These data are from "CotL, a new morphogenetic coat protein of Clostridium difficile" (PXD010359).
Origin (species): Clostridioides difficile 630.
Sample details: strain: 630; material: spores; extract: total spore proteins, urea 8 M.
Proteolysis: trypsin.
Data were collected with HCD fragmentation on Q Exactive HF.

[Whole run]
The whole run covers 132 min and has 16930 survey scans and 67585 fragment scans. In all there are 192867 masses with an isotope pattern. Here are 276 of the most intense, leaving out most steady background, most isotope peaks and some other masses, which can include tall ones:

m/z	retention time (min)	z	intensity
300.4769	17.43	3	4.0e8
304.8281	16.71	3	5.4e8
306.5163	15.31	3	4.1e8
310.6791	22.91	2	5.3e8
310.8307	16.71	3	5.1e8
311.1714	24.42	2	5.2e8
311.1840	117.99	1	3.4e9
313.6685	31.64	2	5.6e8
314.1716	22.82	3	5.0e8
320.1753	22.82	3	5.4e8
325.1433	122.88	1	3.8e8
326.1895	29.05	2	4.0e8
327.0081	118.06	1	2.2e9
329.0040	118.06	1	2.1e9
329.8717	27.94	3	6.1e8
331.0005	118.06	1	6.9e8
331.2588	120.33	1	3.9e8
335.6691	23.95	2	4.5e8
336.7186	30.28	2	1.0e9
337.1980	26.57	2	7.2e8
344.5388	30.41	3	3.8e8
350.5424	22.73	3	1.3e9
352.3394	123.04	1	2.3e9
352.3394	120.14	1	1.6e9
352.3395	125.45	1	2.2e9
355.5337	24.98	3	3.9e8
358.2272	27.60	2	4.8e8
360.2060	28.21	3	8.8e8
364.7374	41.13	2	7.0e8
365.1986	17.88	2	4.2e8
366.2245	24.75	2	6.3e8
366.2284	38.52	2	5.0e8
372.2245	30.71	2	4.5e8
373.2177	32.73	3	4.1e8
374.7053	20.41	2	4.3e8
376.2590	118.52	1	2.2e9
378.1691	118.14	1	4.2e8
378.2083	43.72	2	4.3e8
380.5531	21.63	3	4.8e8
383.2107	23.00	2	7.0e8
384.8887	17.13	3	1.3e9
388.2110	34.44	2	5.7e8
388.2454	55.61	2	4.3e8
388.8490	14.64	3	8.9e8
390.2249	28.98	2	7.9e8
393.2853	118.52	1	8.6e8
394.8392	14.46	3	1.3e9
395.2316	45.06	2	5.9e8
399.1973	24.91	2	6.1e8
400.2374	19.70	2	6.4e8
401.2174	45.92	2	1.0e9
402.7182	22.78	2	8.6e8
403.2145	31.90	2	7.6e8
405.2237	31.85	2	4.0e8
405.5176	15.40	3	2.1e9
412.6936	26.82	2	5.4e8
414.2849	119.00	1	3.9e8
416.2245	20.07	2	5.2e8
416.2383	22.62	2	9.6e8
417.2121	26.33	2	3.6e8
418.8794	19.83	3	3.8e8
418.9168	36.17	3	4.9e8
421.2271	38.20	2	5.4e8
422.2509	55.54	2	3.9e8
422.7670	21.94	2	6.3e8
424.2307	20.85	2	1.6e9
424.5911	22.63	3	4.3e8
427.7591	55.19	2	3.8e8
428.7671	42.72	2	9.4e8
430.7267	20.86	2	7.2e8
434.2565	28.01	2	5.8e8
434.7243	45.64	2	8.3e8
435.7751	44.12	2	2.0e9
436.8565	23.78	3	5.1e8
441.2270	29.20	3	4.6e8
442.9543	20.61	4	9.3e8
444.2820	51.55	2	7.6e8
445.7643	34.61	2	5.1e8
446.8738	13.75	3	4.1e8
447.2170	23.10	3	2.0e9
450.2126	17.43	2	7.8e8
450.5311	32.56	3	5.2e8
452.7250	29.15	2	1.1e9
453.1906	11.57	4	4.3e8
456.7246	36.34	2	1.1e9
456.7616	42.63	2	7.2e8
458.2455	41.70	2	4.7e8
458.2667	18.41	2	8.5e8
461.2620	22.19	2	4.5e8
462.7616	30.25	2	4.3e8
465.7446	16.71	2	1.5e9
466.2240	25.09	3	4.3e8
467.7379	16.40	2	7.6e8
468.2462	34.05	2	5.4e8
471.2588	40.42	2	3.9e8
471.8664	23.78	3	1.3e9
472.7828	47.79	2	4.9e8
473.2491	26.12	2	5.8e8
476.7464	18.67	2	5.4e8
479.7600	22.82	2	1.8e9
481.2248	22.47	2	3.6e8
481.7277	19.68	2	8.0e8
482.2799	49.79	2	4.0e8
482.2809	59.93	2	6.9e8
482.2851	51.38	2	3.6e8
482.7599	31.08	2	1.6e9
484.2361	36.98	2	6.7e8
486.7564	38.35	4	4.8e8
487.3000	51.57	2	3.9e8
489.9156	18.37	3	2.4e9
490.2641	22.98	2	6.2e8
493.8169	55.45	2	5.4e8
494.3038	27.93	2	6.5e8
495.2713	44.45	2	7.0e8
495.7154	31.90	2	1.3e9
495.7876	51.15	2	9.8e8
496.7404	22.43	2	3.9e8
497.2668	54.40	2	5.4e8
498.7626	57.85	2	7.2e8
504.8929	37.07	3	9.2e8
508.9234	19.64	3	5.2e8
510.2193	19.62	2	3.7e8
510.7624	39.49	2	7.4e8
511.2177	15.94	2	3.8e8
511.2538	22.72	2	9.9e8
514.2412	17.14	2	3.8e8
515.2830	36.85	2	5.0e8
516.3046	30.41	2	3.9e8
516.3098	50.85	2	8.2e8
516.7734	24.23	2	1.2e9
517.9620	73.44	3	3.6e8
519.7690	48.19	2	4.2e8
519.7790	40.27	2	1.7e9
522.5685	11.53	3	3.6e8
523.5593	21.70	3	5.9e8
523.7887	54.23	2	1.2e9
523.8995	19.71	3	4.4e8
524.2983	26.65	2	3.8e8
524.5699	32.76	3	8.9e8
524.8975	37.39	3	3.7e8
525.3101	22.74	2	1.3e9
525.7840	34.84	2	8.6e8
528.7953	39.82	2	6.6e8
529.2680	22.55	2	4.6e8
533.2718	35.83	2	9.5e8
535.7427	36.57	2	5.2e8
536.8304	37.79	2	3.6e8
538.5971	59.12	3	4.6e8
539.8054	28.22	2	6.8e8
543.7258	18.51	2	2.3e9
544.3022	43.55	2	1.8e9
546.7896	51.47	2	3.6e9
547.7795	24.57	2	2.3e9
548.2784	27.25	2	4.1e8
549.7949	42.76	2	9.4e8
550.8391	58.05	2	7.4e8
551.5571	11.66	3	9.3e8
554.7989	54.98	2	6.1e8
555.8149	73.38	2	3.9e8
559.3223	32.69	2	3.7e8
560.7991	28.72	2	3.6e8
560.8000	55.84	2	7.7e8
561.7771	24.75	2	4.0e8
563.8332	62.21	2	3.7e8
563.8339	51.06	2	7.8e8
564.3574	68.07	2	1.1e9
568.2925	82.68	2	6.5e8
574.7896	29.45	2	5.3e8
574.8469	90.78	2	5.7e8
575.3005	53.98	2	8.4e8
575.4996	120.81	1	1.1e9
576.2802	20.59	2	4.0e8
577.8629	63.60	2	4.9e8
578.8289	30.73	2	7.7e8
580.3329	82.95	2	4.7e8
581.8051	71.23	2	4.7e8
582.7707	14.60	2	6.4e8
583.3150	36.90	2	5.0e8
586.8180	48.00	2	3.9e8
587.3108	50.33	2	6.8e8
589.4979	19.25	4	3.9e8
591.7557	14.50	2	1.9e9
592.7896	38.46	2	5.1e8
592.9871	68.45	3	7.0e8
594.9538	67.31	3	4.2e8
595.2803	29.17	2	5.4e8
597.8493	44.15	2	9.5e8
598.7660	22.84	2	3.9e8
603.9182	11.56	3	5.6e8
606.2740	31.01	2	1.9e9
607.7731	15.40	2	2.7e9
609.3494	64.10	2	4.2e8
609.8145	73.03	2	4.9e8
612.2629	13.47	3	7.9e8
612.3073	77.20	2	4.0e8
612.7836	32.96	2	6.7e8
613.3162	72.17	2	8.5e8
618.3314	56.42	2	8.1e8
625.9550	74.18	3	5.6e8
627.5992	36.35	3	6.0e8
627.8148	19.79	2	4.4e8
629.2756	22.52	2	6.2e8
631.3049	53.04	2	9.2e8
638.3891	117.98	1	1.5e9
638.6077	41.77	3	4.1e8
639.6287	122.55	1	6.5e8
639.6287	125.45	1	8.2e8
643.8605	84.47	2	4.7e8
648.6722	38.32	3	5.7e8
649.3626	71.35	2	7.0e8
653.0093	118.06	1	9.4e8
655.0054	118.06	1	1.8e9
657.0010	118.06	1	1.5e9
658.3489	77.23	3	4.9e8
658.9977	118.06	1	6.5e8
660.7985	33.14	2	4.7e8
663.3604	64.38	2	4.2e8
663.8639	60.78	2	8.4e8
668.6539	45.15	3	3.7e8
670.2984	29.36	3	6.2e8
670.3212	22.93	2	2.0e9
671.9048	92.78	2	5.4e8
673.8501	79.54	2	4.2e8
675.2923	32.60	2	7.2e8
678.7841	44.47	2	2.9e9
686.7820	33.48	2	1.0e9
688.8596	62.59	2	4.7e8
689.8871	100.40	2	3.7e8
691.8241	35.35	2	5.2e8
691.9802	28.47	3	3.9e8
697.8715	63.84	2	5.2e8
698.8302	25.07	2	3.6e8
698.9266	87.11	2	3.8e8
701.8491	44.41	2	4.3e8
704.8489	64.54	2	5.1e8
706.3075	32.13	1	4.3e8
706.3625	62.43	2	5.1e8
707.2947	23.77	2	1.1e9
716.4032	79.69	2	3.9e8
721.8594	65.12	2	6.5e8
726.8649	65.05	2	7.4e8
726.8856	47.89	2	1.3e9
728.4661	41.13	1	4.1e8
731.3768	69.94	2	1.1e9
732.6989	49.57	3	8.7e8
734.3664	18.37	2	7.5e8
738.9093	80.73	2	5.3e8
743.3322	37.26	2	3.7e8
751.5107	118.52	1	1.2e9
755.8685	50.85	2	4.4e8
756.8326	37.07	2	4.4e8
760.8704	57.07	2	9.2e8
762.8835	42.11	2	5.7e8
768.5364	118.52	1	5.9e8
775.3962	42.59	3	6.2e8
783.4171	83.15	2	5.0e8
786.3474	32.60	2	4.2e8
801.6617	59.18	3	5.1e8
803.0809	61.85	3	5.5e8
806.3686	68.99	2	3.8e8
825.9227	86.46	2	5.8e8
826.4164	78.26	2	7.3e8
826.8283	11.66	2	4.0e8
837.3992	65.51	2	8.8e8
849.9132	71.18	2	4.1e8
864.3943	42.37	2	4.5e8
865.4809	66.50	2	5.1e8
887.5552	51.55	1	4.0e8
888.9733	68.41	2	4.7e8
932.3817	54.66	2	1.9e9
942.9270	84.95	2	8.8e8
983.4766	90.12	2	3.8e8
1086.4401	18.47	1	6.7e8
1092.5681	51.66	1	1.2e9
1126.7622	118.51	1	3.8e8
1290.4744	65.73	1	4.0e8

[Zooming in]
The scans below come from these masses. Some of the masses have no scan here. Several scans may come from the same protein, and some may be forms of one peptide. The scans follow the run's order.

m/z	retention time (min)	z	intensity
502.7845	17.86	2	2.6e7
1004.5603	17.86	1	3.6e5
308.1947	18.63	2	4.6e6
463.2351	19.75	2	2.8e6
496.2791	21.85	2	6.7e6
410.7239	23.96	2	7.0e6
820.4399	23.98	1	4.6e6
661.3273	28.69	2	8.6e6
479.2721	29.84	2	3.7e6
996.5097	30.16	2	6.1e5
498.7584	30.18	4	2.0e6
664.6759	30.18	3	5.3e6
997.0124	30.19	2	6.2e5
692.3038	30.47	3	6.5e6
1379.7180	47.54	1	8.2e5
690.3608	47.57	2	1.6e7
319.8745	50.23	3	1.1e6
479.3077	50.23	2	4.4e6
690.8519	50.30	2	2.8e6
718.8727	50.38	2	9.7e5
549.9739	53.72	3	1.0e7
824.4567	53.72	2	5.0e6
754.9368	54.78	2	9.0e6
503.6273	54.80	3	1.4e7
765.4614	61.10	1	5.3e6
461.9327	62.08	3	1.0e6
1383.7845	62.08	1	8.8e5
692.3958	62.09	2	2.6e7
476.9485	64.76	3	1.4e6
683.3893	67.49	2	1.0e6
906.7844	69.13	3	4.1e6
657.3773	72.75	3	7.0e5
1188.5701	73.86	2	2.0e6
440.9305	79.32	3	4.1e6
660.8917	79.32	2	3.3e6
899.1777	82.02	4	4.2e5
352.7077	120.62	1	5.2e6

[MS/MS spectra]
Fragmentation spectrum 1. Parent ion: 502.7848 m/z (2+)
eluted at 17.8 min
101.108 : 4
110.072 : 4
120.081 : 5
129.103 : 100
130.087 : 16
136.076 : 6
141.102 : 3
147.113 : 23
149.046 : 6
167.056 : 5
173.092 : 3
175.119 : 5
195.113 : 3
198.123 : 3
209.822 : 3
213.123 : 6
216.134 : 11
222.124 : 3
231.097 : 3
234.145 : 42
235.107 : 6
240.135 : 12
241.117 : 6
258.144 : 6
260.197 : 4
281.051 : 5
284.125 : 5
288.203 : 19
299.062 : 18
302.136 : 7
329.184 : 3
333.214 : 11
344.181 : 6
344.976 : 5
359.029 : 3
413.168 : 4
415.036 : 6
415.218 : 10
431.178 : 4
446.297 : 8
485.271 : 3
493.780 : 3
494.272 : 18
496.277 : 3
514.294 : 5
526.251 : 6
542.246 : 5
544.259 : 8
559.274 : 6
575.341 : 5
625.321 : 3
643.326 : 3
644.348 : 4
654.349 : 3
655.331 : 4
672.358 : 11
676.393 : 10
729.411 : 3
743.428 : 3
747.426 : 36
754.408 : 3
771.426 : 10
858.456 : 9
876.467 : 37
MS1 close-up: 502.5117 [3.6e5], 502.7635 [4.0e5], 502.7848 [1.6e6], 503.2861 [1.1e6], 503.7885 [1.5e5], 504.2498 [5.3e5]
Explained peaks: y1 +K 147.113 | y2 +S 234.145 | y3 +V 333.214 | y4 +L 446.297 | y5 +E 575.341 | y6 +T 676.393 | y7 +A 747.426 | y8 +E 876.467 | b2 +KE 258.144 | b3 +A 329.184 | b5 +TE 559.274 | b6 +L 672.358 | b7 +V 771.426 | b8 +S 858.456 | y1-H2O 129.103 | y1-NH3 130.087 | y2-H2O 216.134 | y7-H2O 729.411 | b2-H2O 240.135 | b2-NH3 241.117 | b5-NH3 542.246 | b6-H2O 654.349 | b6-NH3 655.331 | a1 101.108 | a7 743.428 | parent-H2O^2 493.780 | parent-NH3^2 494.272 | int(AT) 173.092 | int(TE) 231.097 | int(EAT-H2O) 284.125 | int(EAT) 302.136 | int(TEL) 344.181 | int(ATEL) 415.218 | int(EATE) 431.178
Shortlist:
1. KEATELVSK: firm
Source protein: Cell wall binding protein cwp2 (cwp2, Q183M5)

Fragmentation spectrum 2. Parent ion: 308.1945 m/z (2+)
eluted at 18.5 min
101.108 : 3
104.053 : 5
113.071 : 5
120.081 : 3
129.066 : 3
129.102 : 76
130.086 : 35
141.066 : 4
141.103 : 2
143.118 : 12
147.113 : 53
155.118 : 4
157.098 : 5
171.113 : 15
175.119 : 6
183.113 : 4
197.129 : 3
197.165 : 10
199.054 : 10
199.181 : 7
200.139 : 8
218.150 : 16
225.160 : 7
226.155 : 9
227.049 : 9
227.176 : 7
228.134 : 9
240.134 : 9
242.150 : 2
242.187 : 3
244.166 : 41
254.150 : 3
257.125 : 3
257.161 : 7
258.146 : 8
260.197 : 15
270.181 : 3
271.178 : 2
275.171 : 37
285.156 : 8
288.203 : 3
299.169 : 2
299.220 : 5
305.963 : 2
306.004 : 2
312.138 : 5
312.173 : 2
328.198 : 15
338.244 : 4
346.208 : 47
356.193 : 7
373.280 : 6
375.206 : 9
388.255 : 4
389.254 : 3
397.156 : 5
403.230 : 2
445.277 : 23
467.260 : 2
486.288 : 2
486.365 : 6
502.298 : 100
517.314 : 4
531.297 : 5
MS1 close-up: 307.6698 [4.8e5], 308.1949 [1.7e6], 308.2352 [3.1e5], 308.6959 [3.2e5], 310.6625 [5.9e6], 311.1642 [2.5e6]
Explained peaks: y1 +K 147.113 | y2 +A 218.150 | y3 +G 275.171 | y4 +A 346.208 | y5 +V 445.277 | y6 +G 502.298 | b2 +LG 171.113 | b3 +V 270.181 | y1-H2O 129.102 | y1-NH3 130.086 | y2-H2O 200.139 | y3-H2O 257.161 | y3-NH3 258.146 | y4-H2O 328.198 | a2 143.118 | a3 242.187 | int(AG) 129.066 | int(GV) 157.098 | int(GVA) 228.134 | int(GVAG) 285.156 | imm. K 101.108
Shortlist:
1. LGVAGAK: firm
Source protein: Cell wall binding protein cwp2 (cwp2, Q183M5)

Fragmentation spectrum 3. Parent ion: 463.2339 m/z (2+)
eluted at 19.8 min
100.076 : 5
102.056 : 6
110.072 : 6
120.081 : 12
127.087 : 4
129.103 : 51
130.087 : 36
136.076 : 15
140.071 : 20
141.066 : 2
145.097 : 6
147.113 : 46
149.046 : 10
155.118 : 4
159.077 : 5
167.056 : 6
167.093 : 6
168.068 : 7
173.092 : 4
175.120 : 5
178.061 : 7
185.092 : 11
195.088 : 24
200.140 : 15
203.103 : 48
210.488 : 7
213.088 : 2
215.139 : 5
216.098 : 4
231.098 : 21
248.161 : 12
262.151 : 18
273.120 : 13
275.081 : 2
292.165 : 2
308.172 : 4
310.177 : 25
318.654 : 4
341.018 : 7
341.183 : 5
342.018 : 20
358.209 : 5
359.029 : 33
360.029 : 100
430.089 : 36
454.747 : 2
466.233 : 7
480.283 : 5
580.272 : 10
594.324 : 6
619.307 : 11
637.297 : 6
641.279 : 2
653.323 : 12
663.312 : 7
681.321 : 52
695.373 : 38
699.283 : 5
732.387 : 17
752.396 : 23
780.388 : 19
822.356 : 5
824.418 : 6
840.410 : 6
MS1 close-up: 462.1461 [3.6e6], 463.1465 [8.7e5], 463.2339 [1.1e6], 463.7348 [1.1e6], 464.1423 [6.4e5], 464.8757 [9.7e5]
Explained peaks: y1 +K 147.113 | y2 +Y 310.177 | y4 +GI 480.283 | y5 +N 594.324 | y6 +T 695.373 | y7 +E 824.418 | b2 +TE 231.098 | y1-H2O 129.103 | y1-NH3 130.087 | y2-H2O 292.165 | b2-H2O 213.088 | a2 203.103 | int(TNG) 273.120 | imm. E 102.056 | imm. Y 136.076
Shortlist:
1. TETNGIYK: firm
Source protein: Cell wall binding protein cwp2 (cwp2, Q183M5)

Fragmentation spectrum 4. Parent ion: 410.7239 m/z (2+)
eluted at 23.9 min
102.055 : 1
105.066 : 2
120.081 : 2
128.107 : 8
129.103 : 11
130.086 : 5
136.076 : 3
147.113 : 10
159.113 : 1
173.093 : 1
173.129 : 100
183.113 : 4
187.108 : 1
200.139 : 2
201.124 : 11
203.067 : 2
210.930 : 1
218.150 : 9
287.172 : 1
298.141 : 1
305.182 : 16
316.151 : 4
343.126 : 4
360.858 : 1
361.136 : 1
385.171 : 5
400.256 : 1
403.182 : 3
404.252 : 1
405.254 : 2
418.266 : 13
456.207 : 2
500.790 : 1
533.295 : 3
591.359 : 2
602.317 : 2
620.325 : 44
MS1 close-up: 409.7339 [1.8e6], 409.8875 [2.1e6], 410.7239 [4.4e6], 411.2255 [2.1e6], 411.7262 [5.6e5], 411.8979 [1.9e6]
Explained peaks: y1 +K 147.113 | y2 +A 218.150 | y3 +S 305.182 | y4 +I 418.266 | y5 +D 533.295 | y6 +S 620.325 | b2 +SI 201.124 | b4 +SD 403.182 | y1-H2O 129.103 | y1-NH3 130.086 | y2-H2O 200.139 | y3-H2O 287.172 | y4-H2O 400.256 | y6-H2O 602.317 | b2-H2O 183.113 | b4-H2O 385.171 | a2 173.129 | int(SD) 203.067 | int(ISD-H2O) 298.141 | int(ISD) 316.151
Shortlist:
1. SISDISAK: firm
Source protein: Cell wall binding protein cwp2 (cwp2, Q183M5)

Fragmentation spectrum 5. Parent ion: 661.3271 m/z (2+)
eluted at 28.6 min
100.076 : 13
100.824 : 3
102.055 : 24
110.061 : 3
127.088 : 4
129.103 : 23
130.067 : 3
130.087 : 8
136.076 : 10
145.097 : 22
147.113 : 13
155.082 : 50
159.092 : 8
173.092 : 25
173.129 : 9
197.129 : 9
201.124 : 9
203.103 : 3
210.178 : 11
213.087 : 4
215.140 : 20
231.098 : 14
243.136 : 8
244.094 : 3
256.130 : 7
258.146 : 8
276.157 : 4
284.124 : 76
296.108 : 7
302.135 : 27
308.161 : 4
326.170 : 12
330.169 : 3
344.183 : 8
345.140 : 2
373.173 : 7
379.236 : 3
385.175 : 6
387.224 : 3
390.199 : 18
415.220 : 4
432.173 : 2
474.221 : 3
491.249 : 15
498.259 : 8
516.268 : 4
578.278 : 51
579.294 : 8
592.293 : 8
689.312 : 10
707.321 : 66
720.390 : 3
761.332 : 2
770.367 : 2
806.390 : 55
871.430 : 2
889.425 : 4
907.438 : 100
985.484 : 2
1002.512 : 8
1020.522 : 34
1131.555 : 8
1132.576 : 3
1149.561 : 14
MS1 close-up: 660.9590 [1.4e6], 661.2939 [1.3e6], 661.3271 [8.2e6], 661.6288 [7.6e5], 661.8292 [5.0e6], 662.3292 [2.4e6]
Explained peaks: y1 +K 147.113 | y2 +E 276.157 | y3 +N 390.199 | y4 +T 491.249 | y5 +S 578.278 | y6 +E 707.321 | y7 +V 806.390 | y8 +T 907.438 | y9 +L 1020.522 | y10 +E 1149.561 | b2 +AT 173.092 | b3 +E 302.135 | b4 +L 415.220 | b5 +T 516.268 | y1-H2O 129.103 | y1-NH3 130.087 | y2-H2O 258.146 | y3-NH3 373.173 | y4-NH3 474.221 | y6-H2O 689.312 | y8-H2O 889.425 | y9-H2O 1002.512 | y10-H2O 1131.555 | b2-H2O 155.082 | b3-H2O 284.124 | b5-H2O 498.259 | a2 145.097 | a4 387.224 | int(TV-CO) 173.129 | int(LT-H2O) 197.129 | int(TV) 201.124 | int(TE-CO) 203.103 | int(TE-H2O) 213.087 | int(LT) 215.140 | int(TE) 231.098 | int(EL) 243.136 | int(NE) 244.094 | int(TEL-H2O) 326.170 | int(TVE) 330.169 | int(TEL) 344.183 | int(TNE) 345.140 | int(ESTN) 432.173 | imm. E 102.055
Shortlist:
1. ATELTVESTNEK: firm
Source protein: Cell wall binding protein cwp2 (cwp2, Q183M5)

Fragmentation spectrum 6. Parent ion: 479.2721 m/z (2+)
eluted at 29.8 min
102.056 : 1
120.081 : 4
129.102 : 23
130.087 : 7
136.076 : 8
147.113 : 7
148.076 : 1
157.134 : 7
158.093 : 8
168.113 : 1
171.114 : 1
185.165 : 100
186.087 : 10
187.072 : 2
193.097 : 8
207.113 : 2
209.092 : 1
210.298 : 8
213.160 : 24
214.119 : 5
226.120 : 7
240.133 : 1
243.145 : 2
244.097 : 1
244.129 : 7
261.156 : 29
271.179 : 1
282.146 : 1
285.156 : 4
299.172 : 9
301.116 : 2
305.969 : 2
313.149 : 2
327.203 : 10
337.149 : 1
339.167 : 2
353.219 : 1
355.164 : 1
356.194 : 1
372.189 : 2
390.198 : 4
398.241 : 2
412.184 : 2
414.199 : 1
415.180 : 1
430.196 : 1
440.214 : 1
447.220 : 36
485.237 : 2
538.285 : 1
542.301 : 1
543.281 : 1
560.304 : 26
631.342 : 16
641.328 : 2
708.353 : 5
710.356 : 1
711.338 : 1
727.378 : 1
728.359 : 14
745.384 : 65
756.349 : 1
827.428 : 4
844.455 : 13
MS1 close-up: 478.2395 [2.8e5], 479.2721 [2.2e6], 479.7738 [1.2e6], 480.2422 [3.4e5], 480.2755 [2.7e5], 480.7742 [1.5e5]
Explained peaks: y1 +K 147.113 | y2 +N 261.156 | y3 +E 390.198 | y4 +G 447.220 | y5 +L 560.304 | y6 +A 631.342 | y7 +N 745.384 | y8 +V 844.455 | b2 +LV 213.160 | b3 +N 327.203 | b4 +A 398.241 | y1-H2O 129.102 | y1-NH3 130.087 | y2-H2O 243.145 | y2-NH3 244.129 | y3-H2O 372.189 | y4-NH3 430.196 | y5-NH3 543.281 | y7-H2O 727.378 | y7-NH3 728.359 | y8-NH3 827.428 | a2 185.165 | int(NA-CO) 158.093 | int(LG) 171.114 | int(NA) 186.087 | int(GE) 187.072 | int(VN) 214.119 | int(VNA) 285.156 | int(NAL) 299.172 | int(GEN) 301.116 | int(NALG) 356.194 | int(LGEN) 414.199 | imm. E 102.056
Shortlist:
1. LVNALGENK: firm
Source protein: Cell wall binding protein cwp2 (cwp2, Q183M5)

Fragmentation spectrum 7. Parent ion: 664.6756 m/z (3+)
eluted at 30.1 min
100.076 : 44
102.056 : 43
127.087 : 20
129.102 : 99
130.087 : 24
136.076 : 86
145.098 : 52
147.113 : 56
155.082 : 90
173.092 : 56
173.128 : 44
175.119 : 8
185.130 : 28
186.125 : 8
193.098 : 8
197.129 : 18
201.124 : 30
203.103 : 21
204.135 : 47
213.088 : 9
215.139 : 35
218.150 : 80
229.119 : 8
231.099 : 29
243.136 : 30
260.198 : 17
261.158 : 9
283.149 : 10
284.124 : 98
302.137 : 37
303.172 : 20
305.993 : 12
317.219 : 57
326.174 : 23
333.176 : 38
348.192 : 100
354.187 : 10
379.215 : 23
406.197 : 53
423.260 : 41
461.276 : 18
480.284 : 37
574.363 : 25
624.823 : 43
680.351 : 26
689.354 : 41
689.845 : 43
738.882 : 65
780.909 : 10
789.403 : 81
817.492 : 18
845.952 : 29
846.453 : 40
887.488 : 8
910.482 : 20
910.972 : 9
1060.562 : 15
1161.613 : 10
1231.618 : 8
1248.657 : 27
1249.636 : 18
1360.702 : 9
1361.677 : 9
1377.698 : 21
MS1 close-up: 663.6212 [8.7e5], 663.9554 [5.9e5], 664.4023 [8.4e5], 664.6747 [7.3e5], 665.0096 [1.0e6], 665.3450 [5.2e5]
Against scan 5, the neutral mass is about 670.37 Da heavier. Shared peaks include scan 5's b2, b3 and y1. Shifted by that mass: scan 5's y3 to 1060.562 (y9 here), y4 to 1161.613 (y10 here), y5 to 1248.657 (y11 here), y6 to 1377.698 (y12 here).
Explained peaks: y1 +K 147.113 | y2 +A 218.150 | y3 +D 333.176 | y4 +K 461.276 | y5 +L 574.363 | y7 +KD 817.492 | y9 +NE 1060.562 | y10 +T 1161.613 | y11 +S 1248.657 | y11^2 624.823 | y12 +E 1377.698 | y12^2 689.354 | y13^2 +V 738.882 | y14^2 +T 789.403 | y15^2 +L 845.952 | y16^2 +E 910.482 | b2 +AT 173.092 | b3 +E 302.137 | y1-H2O 129.102 | y1-NH3 130.087 | y2-NH3 201.124 | y11-NH3 1231.618 | y12-H2O^2 680.351 | b2-H2O 155.082 | b3-H2O 284.124 | a2 145.098 | int(LT-H2O) 197.129 | int(TE-CO) 203.103 | int(TE-H2O) 213.088 | int(LT) 215.139 | int(VE) 229.119 | int(TE) 231.099 | int(EL) 243.136 | imm. E 102.056 | y15^2 isotope 846.453
Shortlist:
1. ATELTVESTNEKDLKDAK: firm
Source protein: Cell wall binding protein cwp2 (cwp2, Q183M5)

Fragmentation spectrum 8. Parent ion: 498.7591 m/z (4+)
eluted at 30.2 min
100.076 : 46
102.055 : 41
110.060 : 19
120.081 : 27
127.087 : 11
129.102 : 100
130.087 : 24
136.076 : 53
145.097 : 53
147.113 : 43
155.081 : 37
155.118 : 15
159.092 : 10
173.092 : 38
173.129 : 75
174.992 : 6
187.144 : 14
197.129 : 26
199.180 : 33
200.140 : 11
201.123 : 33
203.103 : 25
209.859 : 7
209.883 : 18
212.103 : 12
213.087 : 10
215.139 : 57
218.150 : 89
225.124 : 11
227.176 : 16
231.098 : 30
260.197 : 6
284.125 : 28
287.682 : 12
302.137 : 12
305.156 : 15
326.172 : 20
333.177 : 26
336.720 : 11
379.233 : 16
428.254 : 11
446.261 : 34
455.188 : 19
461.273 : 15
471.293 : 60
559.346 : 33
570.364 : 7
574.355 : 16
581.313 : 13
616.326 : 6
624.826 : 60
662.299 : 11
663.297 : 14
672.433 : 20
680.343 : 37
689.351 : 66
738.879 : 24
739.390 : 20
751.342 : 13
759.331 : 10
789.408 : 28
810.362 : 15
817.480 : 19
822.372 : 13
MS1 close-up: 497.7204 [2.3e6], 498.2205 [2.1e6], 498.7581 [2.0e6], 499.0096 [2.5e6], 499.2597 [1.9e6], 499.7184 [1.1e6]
Same neutral mass as scan 7, in a different charge state and at about the same time. Recurring here: that scan's y3, y4, y5, y7, y11^2, y12^2, y13^2 and y14^2.
Explained peaks: y1 +K 147.113 | y2 +A 218.150 | y3 +D 333.177 | y4 +K 461.273 | y5 +L 574.355 | y5^2 287.682 | y7 +KD 817.480 | y10^2 +TNE 581.313 | y11^2 +S 624.826 | y12^2 +E 689.351 | y13^2 +V 738.879 | y14^2 +T 789.408 | b2 +AT 173.092 | b3 +E 302.137 | y1-H2O 129.102 | y1-NH3 130.087 | y2-H2O 200.140 | y2-NH3 201.123 | y12-H2O^2 680.343 | b2-H2O 155.081 | b3-H2O 284.125 | a2 145.097 | int(LKDA) 428.254 | imm. E 102.055
Shortlist:
1. ATELTVESTNEKDLKDAK: firm
Source protein: Cell wall binding protein cwp2 (cwp2, Q183M5)

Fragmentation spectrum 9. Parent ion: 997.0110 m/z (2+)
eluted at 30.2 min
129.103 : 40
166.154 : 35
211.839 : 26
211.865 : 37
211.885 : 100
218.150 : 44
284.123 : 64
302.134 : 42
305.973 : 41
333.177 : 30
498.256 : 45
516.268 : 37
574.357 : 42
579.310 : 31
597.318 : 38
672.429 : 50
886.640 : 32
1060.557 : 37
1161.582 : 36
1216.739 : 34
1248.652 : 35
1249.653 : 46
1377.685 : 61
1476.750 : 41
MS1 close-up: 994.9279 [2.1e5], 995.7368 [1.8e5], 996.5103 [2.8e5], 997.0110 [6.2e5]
Explained peaks: y2 +AK 218.150 | y3 +D 333.177 | y5 +LK 574.357 | y9 1060.557 | y11 +ST 1248.652 | y12 +E 1377.685 | y13 +V 1476.750 | b3 +ATE 302.134 | b5 +LT 516.268 | y1-H2O 129.103 | b3-H2O 284.123 | b5-H2O 498.256 | b6-H2O 597.318 | y11 isotope 1249.653
Shortlist:
1. ATELTVESTNEKDLKDAK as its M+1 isotope: good
Source protein: Cell wall binding protein cwp2 (cwp2, Q183M5)

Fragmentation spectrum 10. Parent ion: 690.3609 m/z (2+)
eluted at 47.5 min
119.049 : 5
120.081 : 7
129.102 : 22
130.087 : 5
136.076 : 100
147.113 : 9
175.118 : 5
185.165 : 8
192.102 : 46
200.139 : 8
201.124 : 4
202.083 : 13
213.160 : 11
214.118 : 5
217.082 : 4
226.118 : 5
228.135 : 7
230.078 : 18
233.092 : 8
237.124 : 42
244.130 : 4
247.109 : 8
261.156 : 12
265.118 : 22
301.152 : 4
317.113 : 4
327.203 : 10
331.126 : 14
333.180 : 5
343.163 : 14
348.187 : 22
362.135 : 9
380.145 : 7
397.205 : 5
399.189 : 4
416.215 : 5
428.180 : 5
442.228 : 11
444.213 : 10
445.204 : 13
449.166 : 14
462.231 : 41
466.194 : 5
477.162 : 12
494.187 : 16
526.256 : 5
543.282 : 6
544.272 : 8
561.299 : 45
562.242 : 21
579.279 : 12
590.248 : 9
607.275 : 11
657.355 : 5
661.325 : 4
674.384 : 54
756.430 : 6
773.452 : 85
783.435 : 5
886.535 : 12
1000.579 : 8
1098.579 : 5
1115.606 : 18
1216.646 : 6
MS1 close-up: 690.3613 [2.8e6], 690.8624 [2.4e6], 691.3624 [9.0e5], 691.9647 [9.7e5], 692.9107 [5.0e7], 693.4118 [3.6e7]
Explained peaks: y1 +K 147.113 | y2 +N 261.156 | y3 +S 348.187 | y4 +N 462.231 | y5 +V 561.299 | y6 +I 674.384 | y7 +V 773.452 | y8 +I 886.535 | y9 +N 1000.579 | y10 +D 1115.606 | y11 +T 1216.646 | b2 +YT 265.118 | b3 +D 380.145 | b4 +N 494.187 | b5 +I 607.275 | y1-H2O 129.102 | y1-NH3 130.087 | y2-NH3 244.130 | y4-NH3 445.204 | y5-NH3 544.272 | y6-NH3 657.355 | y7-NH3 756.430 | y10-NH3 1098.579 | b2-H2O 247.109 | b3-H2O 362.135 | b4-NH3 477.162 | b5-NH3 590.248 | a2 237.124 | a4 466.194 | a5 579.279 | int(IV-CO) 185.165 | int(NI-CO) 200.139 | int(NS) 202.083 | int(IV) 213.160 | int(VN) 214.118 | int(TD) 217.082 | int(NI) 228.135 | int(DN) 230.078 | int(VNS) 301.152 | int(NIV) 327.203 | int(TDN) 331.126 | int(DNI) 343.163 | int(DNIV) 442.228 | imm. Y 136.076
Shortlist:
1. YTDNIVIVNSNK: firm
Source protein: Cell wall binding protein cwp2 (cwp2, Q183M5)

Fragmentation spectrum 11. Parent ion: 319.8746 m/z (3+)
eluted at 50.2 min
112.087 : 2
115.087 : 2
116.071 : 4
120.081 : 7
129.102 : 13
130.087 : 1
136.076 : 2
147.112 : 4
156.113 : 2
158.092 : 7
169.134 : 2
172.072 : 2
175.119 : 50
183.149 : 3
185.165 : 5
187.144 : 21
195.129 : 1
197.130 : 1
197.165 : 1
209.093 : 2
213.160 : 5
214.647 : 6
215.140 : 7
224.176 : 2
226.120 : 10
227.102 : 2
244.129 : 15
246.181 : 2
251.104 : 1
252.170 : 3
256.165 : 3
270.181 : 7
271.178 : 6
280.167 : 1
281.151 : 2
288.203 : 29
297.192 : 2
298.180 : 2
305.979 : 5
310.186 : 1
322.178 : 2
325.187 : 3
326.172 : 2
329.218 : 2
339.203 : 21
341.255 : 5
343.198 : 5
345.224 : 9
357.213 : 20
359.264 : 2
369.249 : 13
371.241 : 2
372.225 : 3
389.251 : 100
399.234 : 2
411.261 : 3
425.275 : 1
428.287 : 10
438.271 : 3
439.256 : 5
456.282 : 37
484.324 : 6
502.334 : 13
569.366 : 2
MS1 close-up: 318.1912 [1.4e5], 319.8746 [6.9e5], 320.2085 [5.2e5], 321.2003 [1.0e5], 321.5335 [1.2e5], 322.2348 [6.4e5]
Explained peaks: y1 +R 175.119 | y2 +L 288.203 | y3 +T 389.251 | y3^2 195.129 | y4 +I 502.334 | b2 +DK 244.129 | b3 +L 357.213 | b4 +V 456.282 | b5 +I 569.366 | y1-NH3 158.092 | y2-NH3 271.178 | y3-H2O 371.241 | y3-NH3 372.225 | y4-H2O 484.324 | b2-H2O 226.120 | b2-NH3 227.102 | b3-H2O 339.203 | b4-H2O 438.271 | b4-NH3 439.256 | a3 329.218 | a4 428.287 | int(LV-CO) 185.165 | int(IT-CO) 187.144 | int(IT-H2O) 197.130 | int(LV) 213.160 | int(IT) 215.140 | int(KLV) 341.255 | imm. R-NH3 112.087
Shortlist:
1. DKLVITLR: firm
Source protein: Cell wall binding protein cwp2 (cwp2, Q183M5)

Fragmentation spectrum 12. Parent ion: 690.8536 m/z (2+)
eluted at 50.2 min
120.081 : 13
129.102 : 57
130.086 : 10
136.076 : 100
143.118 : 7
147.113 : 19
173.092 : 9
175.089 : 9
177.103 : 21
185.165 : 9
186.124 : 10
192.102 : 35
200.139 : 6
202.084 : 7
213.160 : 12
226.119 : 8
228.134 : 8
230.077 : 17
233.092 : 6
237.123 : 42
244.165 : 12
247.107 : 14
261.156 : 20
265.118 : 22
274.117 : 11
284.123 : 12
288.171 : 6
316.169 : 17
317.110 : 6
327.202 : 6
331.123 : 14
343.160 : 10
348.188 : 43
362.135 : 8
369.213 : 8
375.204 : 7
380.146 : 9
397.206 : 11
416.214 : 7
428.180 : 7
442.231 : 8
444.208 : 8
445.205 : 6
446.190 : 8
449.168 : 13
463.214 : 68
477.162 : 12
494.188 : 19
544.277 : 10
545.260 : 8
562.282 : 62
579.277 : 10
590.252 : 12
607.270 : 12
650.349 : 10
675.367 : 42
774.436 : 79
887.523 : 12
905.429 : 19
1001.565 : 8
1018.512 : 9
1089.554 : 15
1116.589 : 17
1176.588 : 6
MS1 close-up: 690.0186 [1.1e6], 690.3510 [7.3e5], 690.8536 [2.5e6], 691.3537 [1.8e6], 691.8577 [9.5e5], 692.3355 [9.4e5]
Against scan 10, this peptide measures about 0.99 Da heavier. Recurring here: that scan's b2, b3, b4, b5, y1, y2 and y3. Moved by the same mass: scan 10's y4 to 463.214, y5 to 562.282, y6 to 675.367, y7 to 774.436, y8 to 887.523.
Explained peaks: y1 +K 147.113 | y2 +N 261.156 | y3 +S 348.188 | y4 +N[Deamidated] 463.214 | y5 +V 562.282 | y6 +I 675.367 | y7 +V 774.436 | y8 +I 887.523 | y9 +N 1001.565 | y10 +D 1116.589 | b2 +YT 265.118 | b3 +D 380.146 | b4 +N 494.188 | b5 +I 607.270 | y1-H2O 129.102 | y1-NH3 130.086 | y4-H2O 445.205 | y4-NH3 446.190 | y5-H2O 544.277 | y5-NH3 545.260 | b2-H2O 247.107 | b3-H2O 362.135 | b4-NH3 477.162 | b5-NH3 590.252 | a2 237.123 | a5 579.277 | int(IV-CO) 185.165 | int(NI-CO) 200.139 | int(SN) 202.084 | int(IV) 213.160 | int(NI) 228.134 | int(DN) 230.077 | int(N[Deamidated]SN) 317.110 | int(NIV) 327.202 | int(TDN) 331.123 | int(DNI) 343.160 | int(DNIV) 442.231 | int(TDNI) 444.208 | imm. Y 136.076
Shortlist:
1. YTDNIVIVN[Deamidated]SNK: firm
Source protein: Cell wall binding protein cwp2 (cwp2, Q183M5)

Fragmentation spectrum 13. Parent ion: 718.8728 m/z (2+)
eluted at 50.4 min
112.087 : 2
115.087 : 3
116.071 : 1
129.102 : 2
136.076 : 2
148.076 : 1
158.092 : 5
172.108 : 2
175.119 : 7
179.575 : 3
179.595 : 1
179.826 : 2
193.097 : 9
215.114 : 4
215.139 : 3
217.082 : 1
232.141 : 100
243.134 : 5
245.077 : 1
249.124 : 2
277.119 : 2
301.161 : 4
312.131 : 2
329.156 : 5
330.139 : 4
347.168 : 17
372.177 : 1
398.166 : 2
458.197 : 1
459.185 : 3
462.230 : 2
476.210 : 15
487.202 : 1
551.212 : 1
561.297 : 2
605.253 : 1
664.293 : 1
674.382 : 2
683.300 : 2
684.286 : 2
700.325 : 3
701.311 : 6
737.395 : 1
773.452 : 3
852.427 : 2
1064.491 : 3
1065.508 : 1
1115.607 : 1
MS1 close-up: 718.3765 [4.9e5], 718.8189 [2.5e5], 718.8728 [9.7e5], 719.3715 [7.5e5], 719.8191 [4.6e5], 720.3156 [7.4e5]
Explained peaks: y4 462.230 | y5 +V 561.297 | y6 +I 674.382 | y7 +V 773.452 | y10 +DNI 1115.607 | b4 551.212 | b5 +I 664.293 | y1-H2O 129.102 | a1 193.097 | imm. Y 136.076
Shortlist:
1. [Carbamidomethyl]-YTDNIVIVNSNK: tentative
Source protein: Cell wall binding protein cwp2 (cwp2, Q183M5), if the peptide is right

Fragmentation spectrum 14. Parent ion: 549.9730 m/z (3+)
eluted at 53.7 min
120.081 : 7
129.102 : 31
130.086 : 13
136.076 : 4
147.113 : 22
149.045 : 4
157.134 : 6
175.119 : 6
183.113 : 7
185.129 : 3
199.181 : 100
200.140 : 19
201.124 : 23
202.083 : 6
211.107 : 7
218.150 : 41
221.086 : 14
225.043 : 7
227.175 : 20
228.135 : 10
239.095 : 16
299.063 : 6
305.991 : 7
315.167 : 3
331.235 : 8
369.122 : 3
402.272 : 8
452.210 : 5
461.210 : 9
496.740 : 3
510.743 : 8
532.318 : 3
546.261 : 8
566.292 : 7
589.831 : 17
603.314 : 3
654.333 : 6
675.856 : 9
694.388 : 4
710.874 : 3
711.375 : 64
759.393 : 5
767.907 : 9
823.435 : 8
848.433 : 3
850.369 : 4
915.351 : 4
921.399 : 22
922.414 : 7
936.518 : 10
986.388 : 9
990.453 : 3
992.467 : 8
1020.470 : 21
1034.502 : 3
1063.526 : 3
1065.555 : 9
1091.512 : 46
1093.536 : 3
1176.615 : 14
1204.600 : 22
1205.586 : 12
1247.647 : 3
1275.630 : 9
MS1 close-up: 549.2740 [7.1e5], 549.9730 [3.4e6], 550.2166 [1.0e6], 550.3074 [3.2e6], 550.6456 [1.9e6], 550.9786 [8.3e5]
Explained peaks: y1 +K 147.113 | y2 +A 218.150 | y3 +I 331.235 | y4 +A 402.272 | y10^2 532.318 | y11^2 +D 589.831 | y13^2 +GD 675.856 | y14^2 +A 711.375 | b2 +LI 227.175 | y1-H2O 129.102 | y1-NH3 130.086 | y2-H2O 200.140 | y2-NH3 201.124 | a2 199.181 | int(IA-CO) 157.134 | int(IA) 185.129 | imm. Y 136.076
Shortlist:
1. LIAGDDRYATAVAIAK: firm
Source protein: Cell wall binding protein cwp2 (cwp2, Q183M5)
Looks chimeric with: ININQEIEKEYVR, charge 3, m/z 549.96; its peaks: y1 175.119 | b2 228.135 | y4 566.292 | y5 694.388 | y6 823.435 | y7 936.518 | y8 1065.555

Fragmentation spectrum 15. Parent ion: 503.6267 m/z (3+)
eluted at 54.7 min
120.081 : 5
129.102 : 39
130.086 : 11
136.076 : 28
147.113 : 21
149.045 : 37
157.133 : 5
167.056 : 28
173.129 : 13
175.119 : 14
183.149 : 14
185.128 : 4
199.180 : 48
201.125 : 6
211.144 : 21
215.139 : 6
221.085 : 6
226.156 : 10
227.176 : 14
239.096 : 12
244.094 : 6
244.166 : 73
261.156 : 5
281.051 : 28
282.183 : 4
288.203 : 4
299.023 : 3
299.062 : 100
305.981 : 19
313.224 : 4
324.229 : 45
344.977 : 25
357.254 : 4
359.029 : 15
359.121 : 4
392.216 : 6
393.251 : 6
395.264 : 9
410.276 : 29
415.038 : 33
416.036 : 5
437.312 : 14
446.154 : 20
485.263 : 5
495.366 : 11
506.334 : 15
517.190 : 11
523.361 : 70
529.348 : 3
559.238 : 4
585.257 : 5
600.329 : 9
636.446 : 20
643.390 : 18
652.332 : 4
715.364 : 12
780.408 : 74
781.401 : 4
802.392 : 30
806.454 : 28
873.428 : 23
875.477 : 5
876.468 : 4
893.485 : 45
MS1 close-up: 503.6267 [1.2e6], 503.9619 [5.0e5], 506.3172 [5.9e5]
Explained peaks: y1 +K 147.113 | y2 +P 244.166 | y3 +I 357.254 | y5 +NE 600.329 | y6 +D 715.364 | y7 +S 802.392 | y8 +A 873.428 | b4 410.276 | b5 +L 523.361 | b6 +L 636.446 | y1-H2O 129.102 | y1-NH3 130.086 | y2-H2O 226.156 | b4-NH3 393.251 | b5-NH3 506.334 | a5 495.366 | int(API) 282.183 | int(PIL) 324.229 | int(DNE) 359.121 | int(APIL) 395.264 | int(PILL) 437.312 | int(SDNE) 446.154
Shortlist:
1. KAPILLASDNEIPK: firm
Source protein: Cell wall binding protein cwp2 (cwp2, Q183M5)

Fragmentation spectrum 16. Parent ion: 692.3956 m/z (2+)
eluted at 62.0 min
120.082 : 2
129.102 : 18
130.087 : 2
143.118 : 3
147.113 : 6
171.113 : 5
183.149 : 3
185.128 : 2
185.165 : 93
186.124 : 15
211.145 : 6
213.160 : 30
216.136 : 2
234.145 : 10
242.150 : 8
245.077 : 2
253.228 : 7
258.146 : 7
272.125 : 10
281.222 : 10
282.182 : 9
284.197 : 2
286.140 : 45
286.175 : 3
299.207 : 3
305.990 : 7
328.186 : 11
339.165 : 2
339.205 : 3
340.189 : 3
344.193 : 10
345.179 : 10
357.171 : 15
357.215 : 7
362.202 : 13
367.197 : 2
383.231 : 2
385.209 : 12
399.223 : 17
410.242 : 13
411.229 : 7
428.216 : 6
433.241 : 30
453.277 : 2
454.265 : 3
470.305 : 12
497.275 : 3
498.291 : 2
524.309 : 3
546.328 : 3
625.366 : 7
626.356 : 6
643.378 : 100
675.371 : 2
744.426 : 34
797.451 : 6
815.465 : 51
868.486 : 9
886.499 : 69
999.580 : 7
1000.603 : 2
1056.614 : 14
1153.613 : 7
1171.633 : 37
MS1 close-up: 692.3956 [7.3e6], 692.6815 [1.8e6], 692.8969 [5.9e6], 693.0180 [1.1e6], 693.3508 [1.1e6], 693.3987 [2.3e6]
Explained peaks: y1 +K 147.113 | y2 +S 234.145 | y3 +Q 362.202 | y4 +A 433.241 | y5 +L 546.328 | y6 +P 643.378 | y7 +T 744.426 | y8 +A 815.465 | y9 +A 886.499 | y10 +L 999.580 | y11 +G 1056.614 | y12 +D 1171.633 | b2 +LV 213.160 | b3 +D 328.186 | b4 +G 385.209 | b5 +L 498.291 | y1-H2O 129.102 | y1-NH3 130.087 | y2-H2O 216.136 | y3-H2O 344.193 | y3-NH3 345.179 | y6-H2O 625.366 | y6-NH3 626.356 | y8-H2O 797.451 | y9-H2O 868.486 | y12-H2O 1153.613 | b4-H2O 367.197 | a2 185.165 | a4 357.215 | int(GL-CO) 143.118 | int(GL) 171.113 | int(PL-CO) 183.149 | int(LA) 185.128 | int(PL) 211.145 | int(GLA) 242.150 | int(VDG) 272.125 | int(PLA) 282.182 | int(DGL) 286.140 | int(ATPL) 383.231 | int(PLAQ) 410.242 | int(PLAQS) 497.275
Shortlist:
1. LVDGLAATPLAQSK: firm
Source protein: Cell wall binding protein cwp2 (cwp2, Q183M5)

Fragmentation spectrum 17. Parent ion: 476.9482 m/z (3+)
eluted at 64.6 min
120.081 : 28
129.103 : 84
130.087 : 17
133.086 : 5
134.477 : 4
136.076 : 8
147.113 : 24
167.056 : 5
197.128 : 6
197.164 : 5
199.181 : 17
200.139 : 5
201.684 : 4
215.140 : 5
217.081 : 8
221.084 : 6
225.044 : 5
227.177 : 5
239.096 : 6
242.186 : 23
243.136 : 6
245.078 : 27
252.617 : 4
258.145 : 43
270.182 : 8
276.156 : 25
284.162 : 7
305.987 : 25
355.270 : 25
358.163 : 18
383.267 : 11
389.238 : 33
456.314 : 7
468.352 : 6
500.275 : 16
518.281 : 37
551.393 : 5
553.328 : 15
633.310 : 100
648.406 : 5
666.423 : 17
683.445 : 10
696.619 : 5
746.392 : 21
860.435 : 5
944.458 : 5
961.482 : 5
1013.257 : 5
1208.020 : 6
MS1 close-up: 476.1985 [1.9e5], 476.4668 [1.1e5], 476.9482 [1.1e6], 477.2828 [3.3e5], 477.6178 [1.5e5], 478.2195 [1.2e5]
Explained peaks: y1 +K 147.113 | y2 +E 276.156 | y3 +L 389.238 | y4 +E 518.281 | y5 +D 633.310 | y6 +I 746.392 | y7 +N 860.435 | y8 +T 961.482 | b2 +LK 242.186 | b3 +I 355.270 | b4 +I 468.352 | b6 +TN 683.445 | y1-H2O 129.103 | y1-NH3 130.087 | y2-H2O 258.145 | y4-H2O 500.275 | y8-NH3 944.458 | b5-H2O 551.393 | b6-NH3 666.423 | int(IT-H2O) 197.128 | int(II-CO) 199.181 | int(IT) 215.140 | int(DE-CO) 217.081 | int(II) 227.177 | int(EL) 243.136 | int(DE) 245.078 | int(IDE) 358.163
Shortlist:
1. LKIITNIDELEK: firm
Source protein: Cell wall binding protein cwp2 (cwp2, Q183M5)

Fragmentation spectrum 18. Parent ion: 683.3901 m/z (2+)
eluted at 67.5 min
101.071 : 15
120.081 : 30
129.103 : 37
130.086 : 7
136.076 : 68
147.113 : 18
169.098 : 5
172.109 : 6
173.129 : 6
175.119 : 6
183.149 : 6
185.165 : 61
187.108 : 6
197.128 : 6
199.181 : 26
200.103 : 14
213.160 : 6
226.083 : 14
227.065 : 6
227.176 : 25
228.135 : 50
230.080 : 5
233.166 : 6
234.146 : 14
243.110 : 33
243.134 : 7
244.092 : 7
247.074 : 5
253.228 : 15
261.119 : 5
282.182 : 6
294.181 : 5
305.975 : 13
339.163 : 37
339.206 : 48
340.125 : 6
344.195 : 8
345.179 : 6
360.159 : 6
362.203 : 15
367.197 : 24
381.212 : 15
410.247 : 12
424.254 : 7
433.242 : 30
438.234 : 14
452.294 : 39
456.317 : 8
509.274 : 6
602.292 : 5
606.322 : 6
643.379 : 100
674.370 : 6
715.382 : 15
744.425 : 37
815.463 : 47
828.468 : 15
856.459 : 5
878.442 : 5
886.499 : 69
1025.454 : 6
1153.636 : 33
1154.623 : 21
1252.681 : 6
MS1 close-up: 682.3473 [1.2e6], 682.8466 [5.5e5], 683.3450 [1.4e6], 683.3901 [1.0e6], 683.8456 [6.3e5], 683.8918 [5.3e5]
Compared with scan 16, the neutral mass is about 18.01 Da lighter. The peaks in common include scan 16's y1, y2, y3, y4, y6, y7, y8 and y9. Moved by the same mass: scan 16's b4 to 367.197.
Explained peaks: y1 +K 147.113 | y2 +S 234.146 | y3 +Q 362.203 | y4 +A 433.242 | y6 +PL 643.379 | y7 +T 744.425 | y8 +A 815.463 | y9 +A 886.499 | y13 1252.681 | b2 +LV 213.160 | b4 +D[Dehydrated]G 367.197 | y1-H2O 129.103 | y1-NH3 130.086 | y3-H2O 344.195 | y3-NH3 345.179 | a2 185.165 | a3 282.182 | a4 339.206 | int(AQ-CO) 172.109 | int(AQ) 200.103 | imm. Q 101.071
Shortlist:
1. LVD[Dehydrated]GLAATPLAQSK: good
Source protein: Cell wall binding protein cwp2 (cwp2, Q183M5)

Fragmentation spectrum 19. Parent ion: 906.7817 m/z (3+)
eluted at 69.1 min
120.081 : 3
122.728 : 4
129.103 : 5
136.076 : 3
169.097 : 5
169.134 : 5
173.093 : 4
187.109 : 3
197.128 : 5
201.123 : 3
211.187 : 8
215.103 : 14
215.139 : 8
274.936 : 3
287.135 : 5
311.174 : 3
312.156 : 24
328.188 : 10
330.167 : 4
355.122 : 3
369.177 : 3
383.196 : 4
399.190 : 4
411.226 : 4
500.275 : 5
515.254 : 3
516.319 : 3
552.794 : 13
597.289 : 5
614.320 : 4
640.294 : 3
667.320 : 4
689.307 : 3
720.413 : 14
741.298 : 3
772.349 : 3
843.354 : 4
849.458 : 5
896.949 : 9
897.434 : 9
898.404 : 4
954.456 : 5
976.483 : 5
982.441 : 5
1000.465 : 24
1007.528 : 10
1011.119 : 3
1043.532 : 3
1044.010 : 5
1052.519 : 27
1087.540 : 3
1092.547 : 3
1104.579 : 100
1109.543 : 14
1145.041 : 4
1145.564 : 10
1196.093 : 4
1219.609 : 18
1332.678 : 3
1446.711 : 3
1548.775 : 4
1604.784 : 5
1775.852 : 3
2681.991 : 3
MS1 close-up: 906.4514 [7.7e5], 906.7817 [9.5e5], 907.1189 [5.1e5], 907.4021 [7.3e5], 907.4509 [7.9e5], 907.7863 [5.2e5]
Explained peaks: y4 516.319 | y6 +GF 720.413 | y7 +E 849.458 | y9 +SA 1007.528 | y10 +P 1104.579 | y10^2 552.794 | y11 +D 1219.609 | y12 +L 1332.678 | y13 +N 1446.711 | y15 +GT 1604.784 | y17^2 +ST 896.949 | y18^2 +D 954.456 | y20^2 +PV 1052.519 | y21^2 +N 1109.543 | y22^2 +A 1145.041 | b2 +VD 215.103 | b3 +L 328.188 | b5 +TA 500.275 | b6 +N 614.320 | y1-H2O 129.103 | y10-NH3 1087.540 | y17-NH3 1775.852 | y20-H2O^2 1043.532 | y20-NH3^2 1044.010 | b4-H2O 411.226 | b6-NH3 597.289 | a2 187.109 | int(PV-CO) 169.134 | int(TA) 173.093 | int(PV) 197.128 | int(LT) 215.139 | int(TAN) 287.135 | int(NPV) 311.174 | int(PVD) 312.156 | int(DLT) 330.167 | int(PVDS) 399.190 | imm. F 120.081
Shortlist:
1. VDLTANPVDSTGTNLDPSAEGFRVNK as its M+1 isotope: firm
Source protein: Cell wall binding protein cwp2 (cwp2, Q183M5)

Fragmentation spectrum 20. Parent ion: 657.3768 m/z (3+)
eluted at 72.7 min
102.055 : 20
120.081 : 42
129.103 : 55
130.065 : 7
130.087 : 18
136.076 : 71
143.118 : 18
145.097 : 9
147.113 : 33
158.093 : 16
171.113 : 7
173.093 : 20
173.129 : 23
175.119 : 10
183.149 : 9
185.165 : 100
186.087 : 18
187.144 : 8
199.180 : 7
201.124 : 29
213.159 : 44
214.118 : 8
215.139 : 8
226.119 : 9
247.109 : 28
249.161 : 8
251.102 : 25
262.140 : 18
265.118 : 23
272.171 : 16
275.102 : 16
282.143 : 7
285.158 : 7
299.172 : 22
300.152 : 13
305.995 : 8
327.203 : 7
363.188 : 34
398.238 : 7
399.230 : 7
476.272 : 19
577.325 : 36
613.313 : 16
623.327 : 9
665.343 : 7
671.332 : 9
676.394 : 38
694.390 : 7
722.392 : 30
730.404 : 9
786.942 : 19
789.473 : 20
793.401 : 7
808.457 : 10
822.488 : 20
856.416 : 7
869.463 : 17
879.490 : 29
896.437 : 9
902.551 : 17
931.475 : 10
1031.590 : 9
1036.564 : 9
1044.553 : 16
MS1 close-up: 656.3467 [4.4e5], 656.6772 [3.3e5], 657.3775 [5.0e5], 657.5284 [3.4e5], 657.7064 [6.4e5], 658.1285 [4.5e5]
Compared with scan 6, the neutral mass is about 1012.58 Da heavier. Shared peaks include scan 6's b2, b3, b4 and y1.
Explained peaks: y1 +K 147.113 | y2 +D 262.140 | y3 +T 363.188 | y4 +I 476.272 | y5 +T 577.325 | y6 +V 676.394 | y7 +I 789.473 | y8 +L 902.551 | y9 +E 1031.590 | y13^2 730.404 | y14^2 +L 786.942 | y16^2 +NA 879.490 | b2 +LV 213.159 | b3 +N 327.203 | b4 +A 398.238 | y1-H2O 129.103 | y1-NH3 130.087 | y3-H2O^2 173.093 | a2 185.165 | int(VNA) 285.158 | int(NAL) 299.172 | imm. E 102.055
Shortlist:
1. LVNALGENKELIVTITDK: firm
Source protein: Cell wall binding protein cwp2 (cwp2, Q183M5)

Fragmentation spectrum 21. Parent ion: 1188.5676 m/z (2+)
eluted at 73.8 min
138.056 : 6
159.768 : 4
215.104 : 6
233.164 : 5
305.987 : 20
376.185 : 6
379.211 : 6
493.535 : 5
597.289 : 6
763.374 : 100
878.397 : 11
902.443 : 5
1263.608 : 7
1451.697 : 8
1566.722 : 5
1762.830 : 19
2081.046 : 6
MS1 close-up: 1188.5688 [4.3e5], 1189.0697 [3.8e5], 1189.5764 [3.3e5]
Explained peaks: y3 +GFR 379.211 | y7 763.374 | y8 +D 878.397 | y12 1263.608 | y14 +ST 1451.697 | y15 +D 1566.722 | y17 +PV 1762.830 | b2 +VD 215.104 | b6-NH3 597.289
Shortlist:
1. VDLTANPVDSTGTNLDPSAEGFR: good
Source protein: Cell wall binding protein cwp2 (cwp2, Q183M5)

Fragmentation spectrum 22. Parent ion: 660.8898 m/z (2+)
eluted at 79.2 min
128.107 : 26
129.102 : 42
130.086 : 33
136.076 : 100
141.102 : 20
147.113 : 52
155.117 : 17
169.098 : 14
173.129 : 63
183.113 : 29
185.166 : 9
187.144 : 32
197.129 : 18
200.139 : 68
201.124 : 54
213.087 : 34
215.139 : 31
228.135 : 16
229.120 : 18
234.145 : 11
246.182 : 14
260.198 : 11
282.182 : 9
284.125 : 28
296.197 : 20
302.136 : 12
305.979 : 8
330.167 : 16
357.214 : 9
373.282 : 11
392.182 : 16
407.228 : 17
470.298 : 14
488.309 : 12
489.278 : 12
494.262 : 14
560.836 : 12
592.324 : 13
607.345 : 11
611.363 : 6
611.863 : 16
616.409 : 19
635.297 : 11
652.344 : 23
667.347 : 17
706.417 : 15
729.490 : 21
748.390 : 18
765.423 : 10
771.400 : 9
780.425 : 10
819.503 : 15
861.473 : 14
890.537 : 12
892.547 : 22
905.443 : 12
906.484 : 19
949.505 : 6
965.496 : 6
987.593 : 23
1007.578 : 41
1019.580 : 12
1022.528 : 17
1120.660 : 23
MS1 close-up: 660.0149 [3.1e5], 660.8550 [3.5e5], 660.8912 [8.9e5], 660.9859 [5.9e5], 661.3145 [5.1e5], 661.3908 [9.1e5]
Explained peaks: y1 +K 147.113 | y2 +I 260.198 | y3 +I 373.282 | y4 +D 488.309 | y5 +K 616.409 | y6 +I 729.490 | y7 +Y 892.547 | y8 +D 1007.578 | y9 +L 1120.660 | y9^2 560.836 | y10^2 +T 611.363 | b2 +VT 201.124 | y1-H2O 129.102 | y1-NH3 130.086 | y4-H2O 470.298 | b2-H2O 183.113 | b3-H2O 296.197 | a2 173.129 | int(TL-CO) 187.144 | int(TL-H2O) 197.129 | int(TL) 215.139 | int(LD) 229.120 | int(TLD) 330.167 | int(IKD) 357.214 | int(LDY) 392.182 | imm. Y 136.076
Shortlist:
1. VTLDYIKDIIK: firm
Source protein: Cell wall binding protein cwp2 (cwp2, Q183M5)

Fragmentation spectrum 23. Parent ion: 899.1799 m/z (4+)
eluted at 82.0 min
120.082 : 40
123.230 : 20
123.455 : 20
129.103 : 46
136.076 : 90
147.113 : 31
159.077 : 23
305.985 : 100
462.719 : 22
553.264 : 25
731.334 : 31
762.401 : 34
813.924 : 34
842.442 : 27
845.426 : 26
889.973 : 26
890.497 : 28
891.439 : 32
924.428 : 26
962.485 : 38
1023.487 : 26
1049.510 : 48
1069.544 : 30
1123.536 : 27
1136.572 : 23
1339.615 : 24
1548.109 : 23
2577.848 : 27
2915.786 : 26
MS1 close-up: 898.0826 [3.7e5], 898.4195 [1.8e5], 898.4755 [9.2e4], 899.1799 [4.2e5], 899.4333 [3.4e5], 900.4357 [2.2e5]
Explained peaks: y1 +K 147.113 | y7 762.401 | y8 +E 891.439 | y9 +A 962.485 | y10 +S 1049.510 | b9 924.428 | b9^2 462.719 | b10 +V 1023.487 | y1-H2O 129.103 | b11-NH3^2 553.264 | imm. Y 136.076
Shortlist:
1. GHITNSANEVVAEATEKYENSADLSAEANSITEK as its M+1 isotope: tentative
Source protein: Cell wall binding protein cwp2 (cwp2, Q183M5), if the peptide is right

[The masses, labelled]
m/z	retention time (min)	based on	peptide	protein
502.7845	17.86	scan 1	KEATELVSK	cwp2
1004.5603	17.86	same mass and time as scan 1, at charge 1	KEATELVSK	cwp2
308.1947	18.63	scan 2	LGVAGAK	cwp2
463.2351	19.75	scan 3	TETNGIYK	cwp2
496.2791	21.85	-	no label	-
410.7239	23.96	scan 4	SISDISAK	cwp2
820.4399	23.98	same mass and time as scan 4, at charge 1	SISDISAK	cwp2
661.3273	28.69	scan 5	ATELTVESTNEK	cwp2
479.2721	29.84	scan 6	LVNALGENK	cwp2
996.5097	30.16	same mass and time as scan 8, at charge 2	ATELTVESTNEKDLKDAK	cwp2
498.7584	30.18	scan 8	ATELTVESTNEKDLKDAK	cwp2
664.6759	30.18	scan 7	ATELTVESTNEKDLKDAK	cwp2
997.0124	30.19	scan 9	ATELTVESTNEKDLKDAK as its M+1 isotope	cwp2
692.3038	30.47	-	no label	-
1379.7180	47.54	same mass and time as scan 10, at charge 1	YTDNIVIVNSNK	cwp2
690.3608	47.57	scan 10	YTDNIVIVNSNK	cwp2
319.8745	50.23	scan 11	DKLVITLR	cwp2
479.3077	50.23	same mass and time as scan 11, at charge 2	DKLVITLR	cwp2
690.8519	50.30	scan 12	YTDNIVIVN[Deamidated]SNK	cwp2
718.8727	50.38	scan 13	[Carbamidomethyl]-YTDNIVIVNSNK (only a guess)	cwp2, if the peptide is right
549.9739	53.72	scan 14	LIAGDDRYATAVAIAK	cwp2
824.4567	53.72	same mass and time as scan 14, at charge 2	LIAGDDRYATAVAIAK	cwp2
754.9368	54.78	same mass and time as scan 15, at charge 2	KAPILLASDNEIPK	cwp2
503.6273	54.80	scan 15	KAPILLASDNEIPK	cwp2
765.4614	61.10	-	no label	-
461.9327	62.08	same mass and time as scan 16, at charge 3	LVDGLAATPLAQSK	cwp2
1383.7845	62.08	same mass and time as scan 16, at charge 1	LVDGLAATPLAQSK	cwp2
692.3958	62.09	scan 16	LVDGLAATPLAQSK	cwp2
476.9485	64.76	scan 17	LKIITNIDELEK	cwp2
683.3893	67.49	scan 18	LVD[Dehydrated]GLAATPLAQSK	cwp2
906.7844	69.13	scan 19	VDLTANPVDSTGTNLDPSAEGFRVNK as its M+1 isotope	cwp2
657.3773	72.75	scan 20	LVNALGENKELIVTITDK	cwp2
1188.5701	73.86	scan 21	VDLTANPVDSTGTNLDPSAEGFR	cwp2
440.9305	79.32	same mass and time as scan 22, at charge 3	VTLDYIKDIIK	cwp2
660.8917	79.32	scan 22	VTLDYIKDIIK	cwp2
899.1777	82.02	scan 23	GHITNSANEVVAEATEKYENSADLSAEANSITEK as its M+1 isotope (uncertain)	cwp2, if the peptide is right
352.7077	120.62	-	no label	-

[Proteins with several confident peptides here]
- Scans 1, 2, 3, 4, 5, 6, 7, 8, 9, 10, 11, 12, 14, 15, 16, 17, 18, 19, 20, 21 and 22: 17 peptides of Cell wall binding protein cwp2 (cwp2, Q183M5). These scans cover residues 38-46, 77-106, 143-150, 163-170, 190-215, 219-225, 270-277, 297-314, 325-340 and 344-394 of its 623 residues. Scans 13 and 23 may belong here too.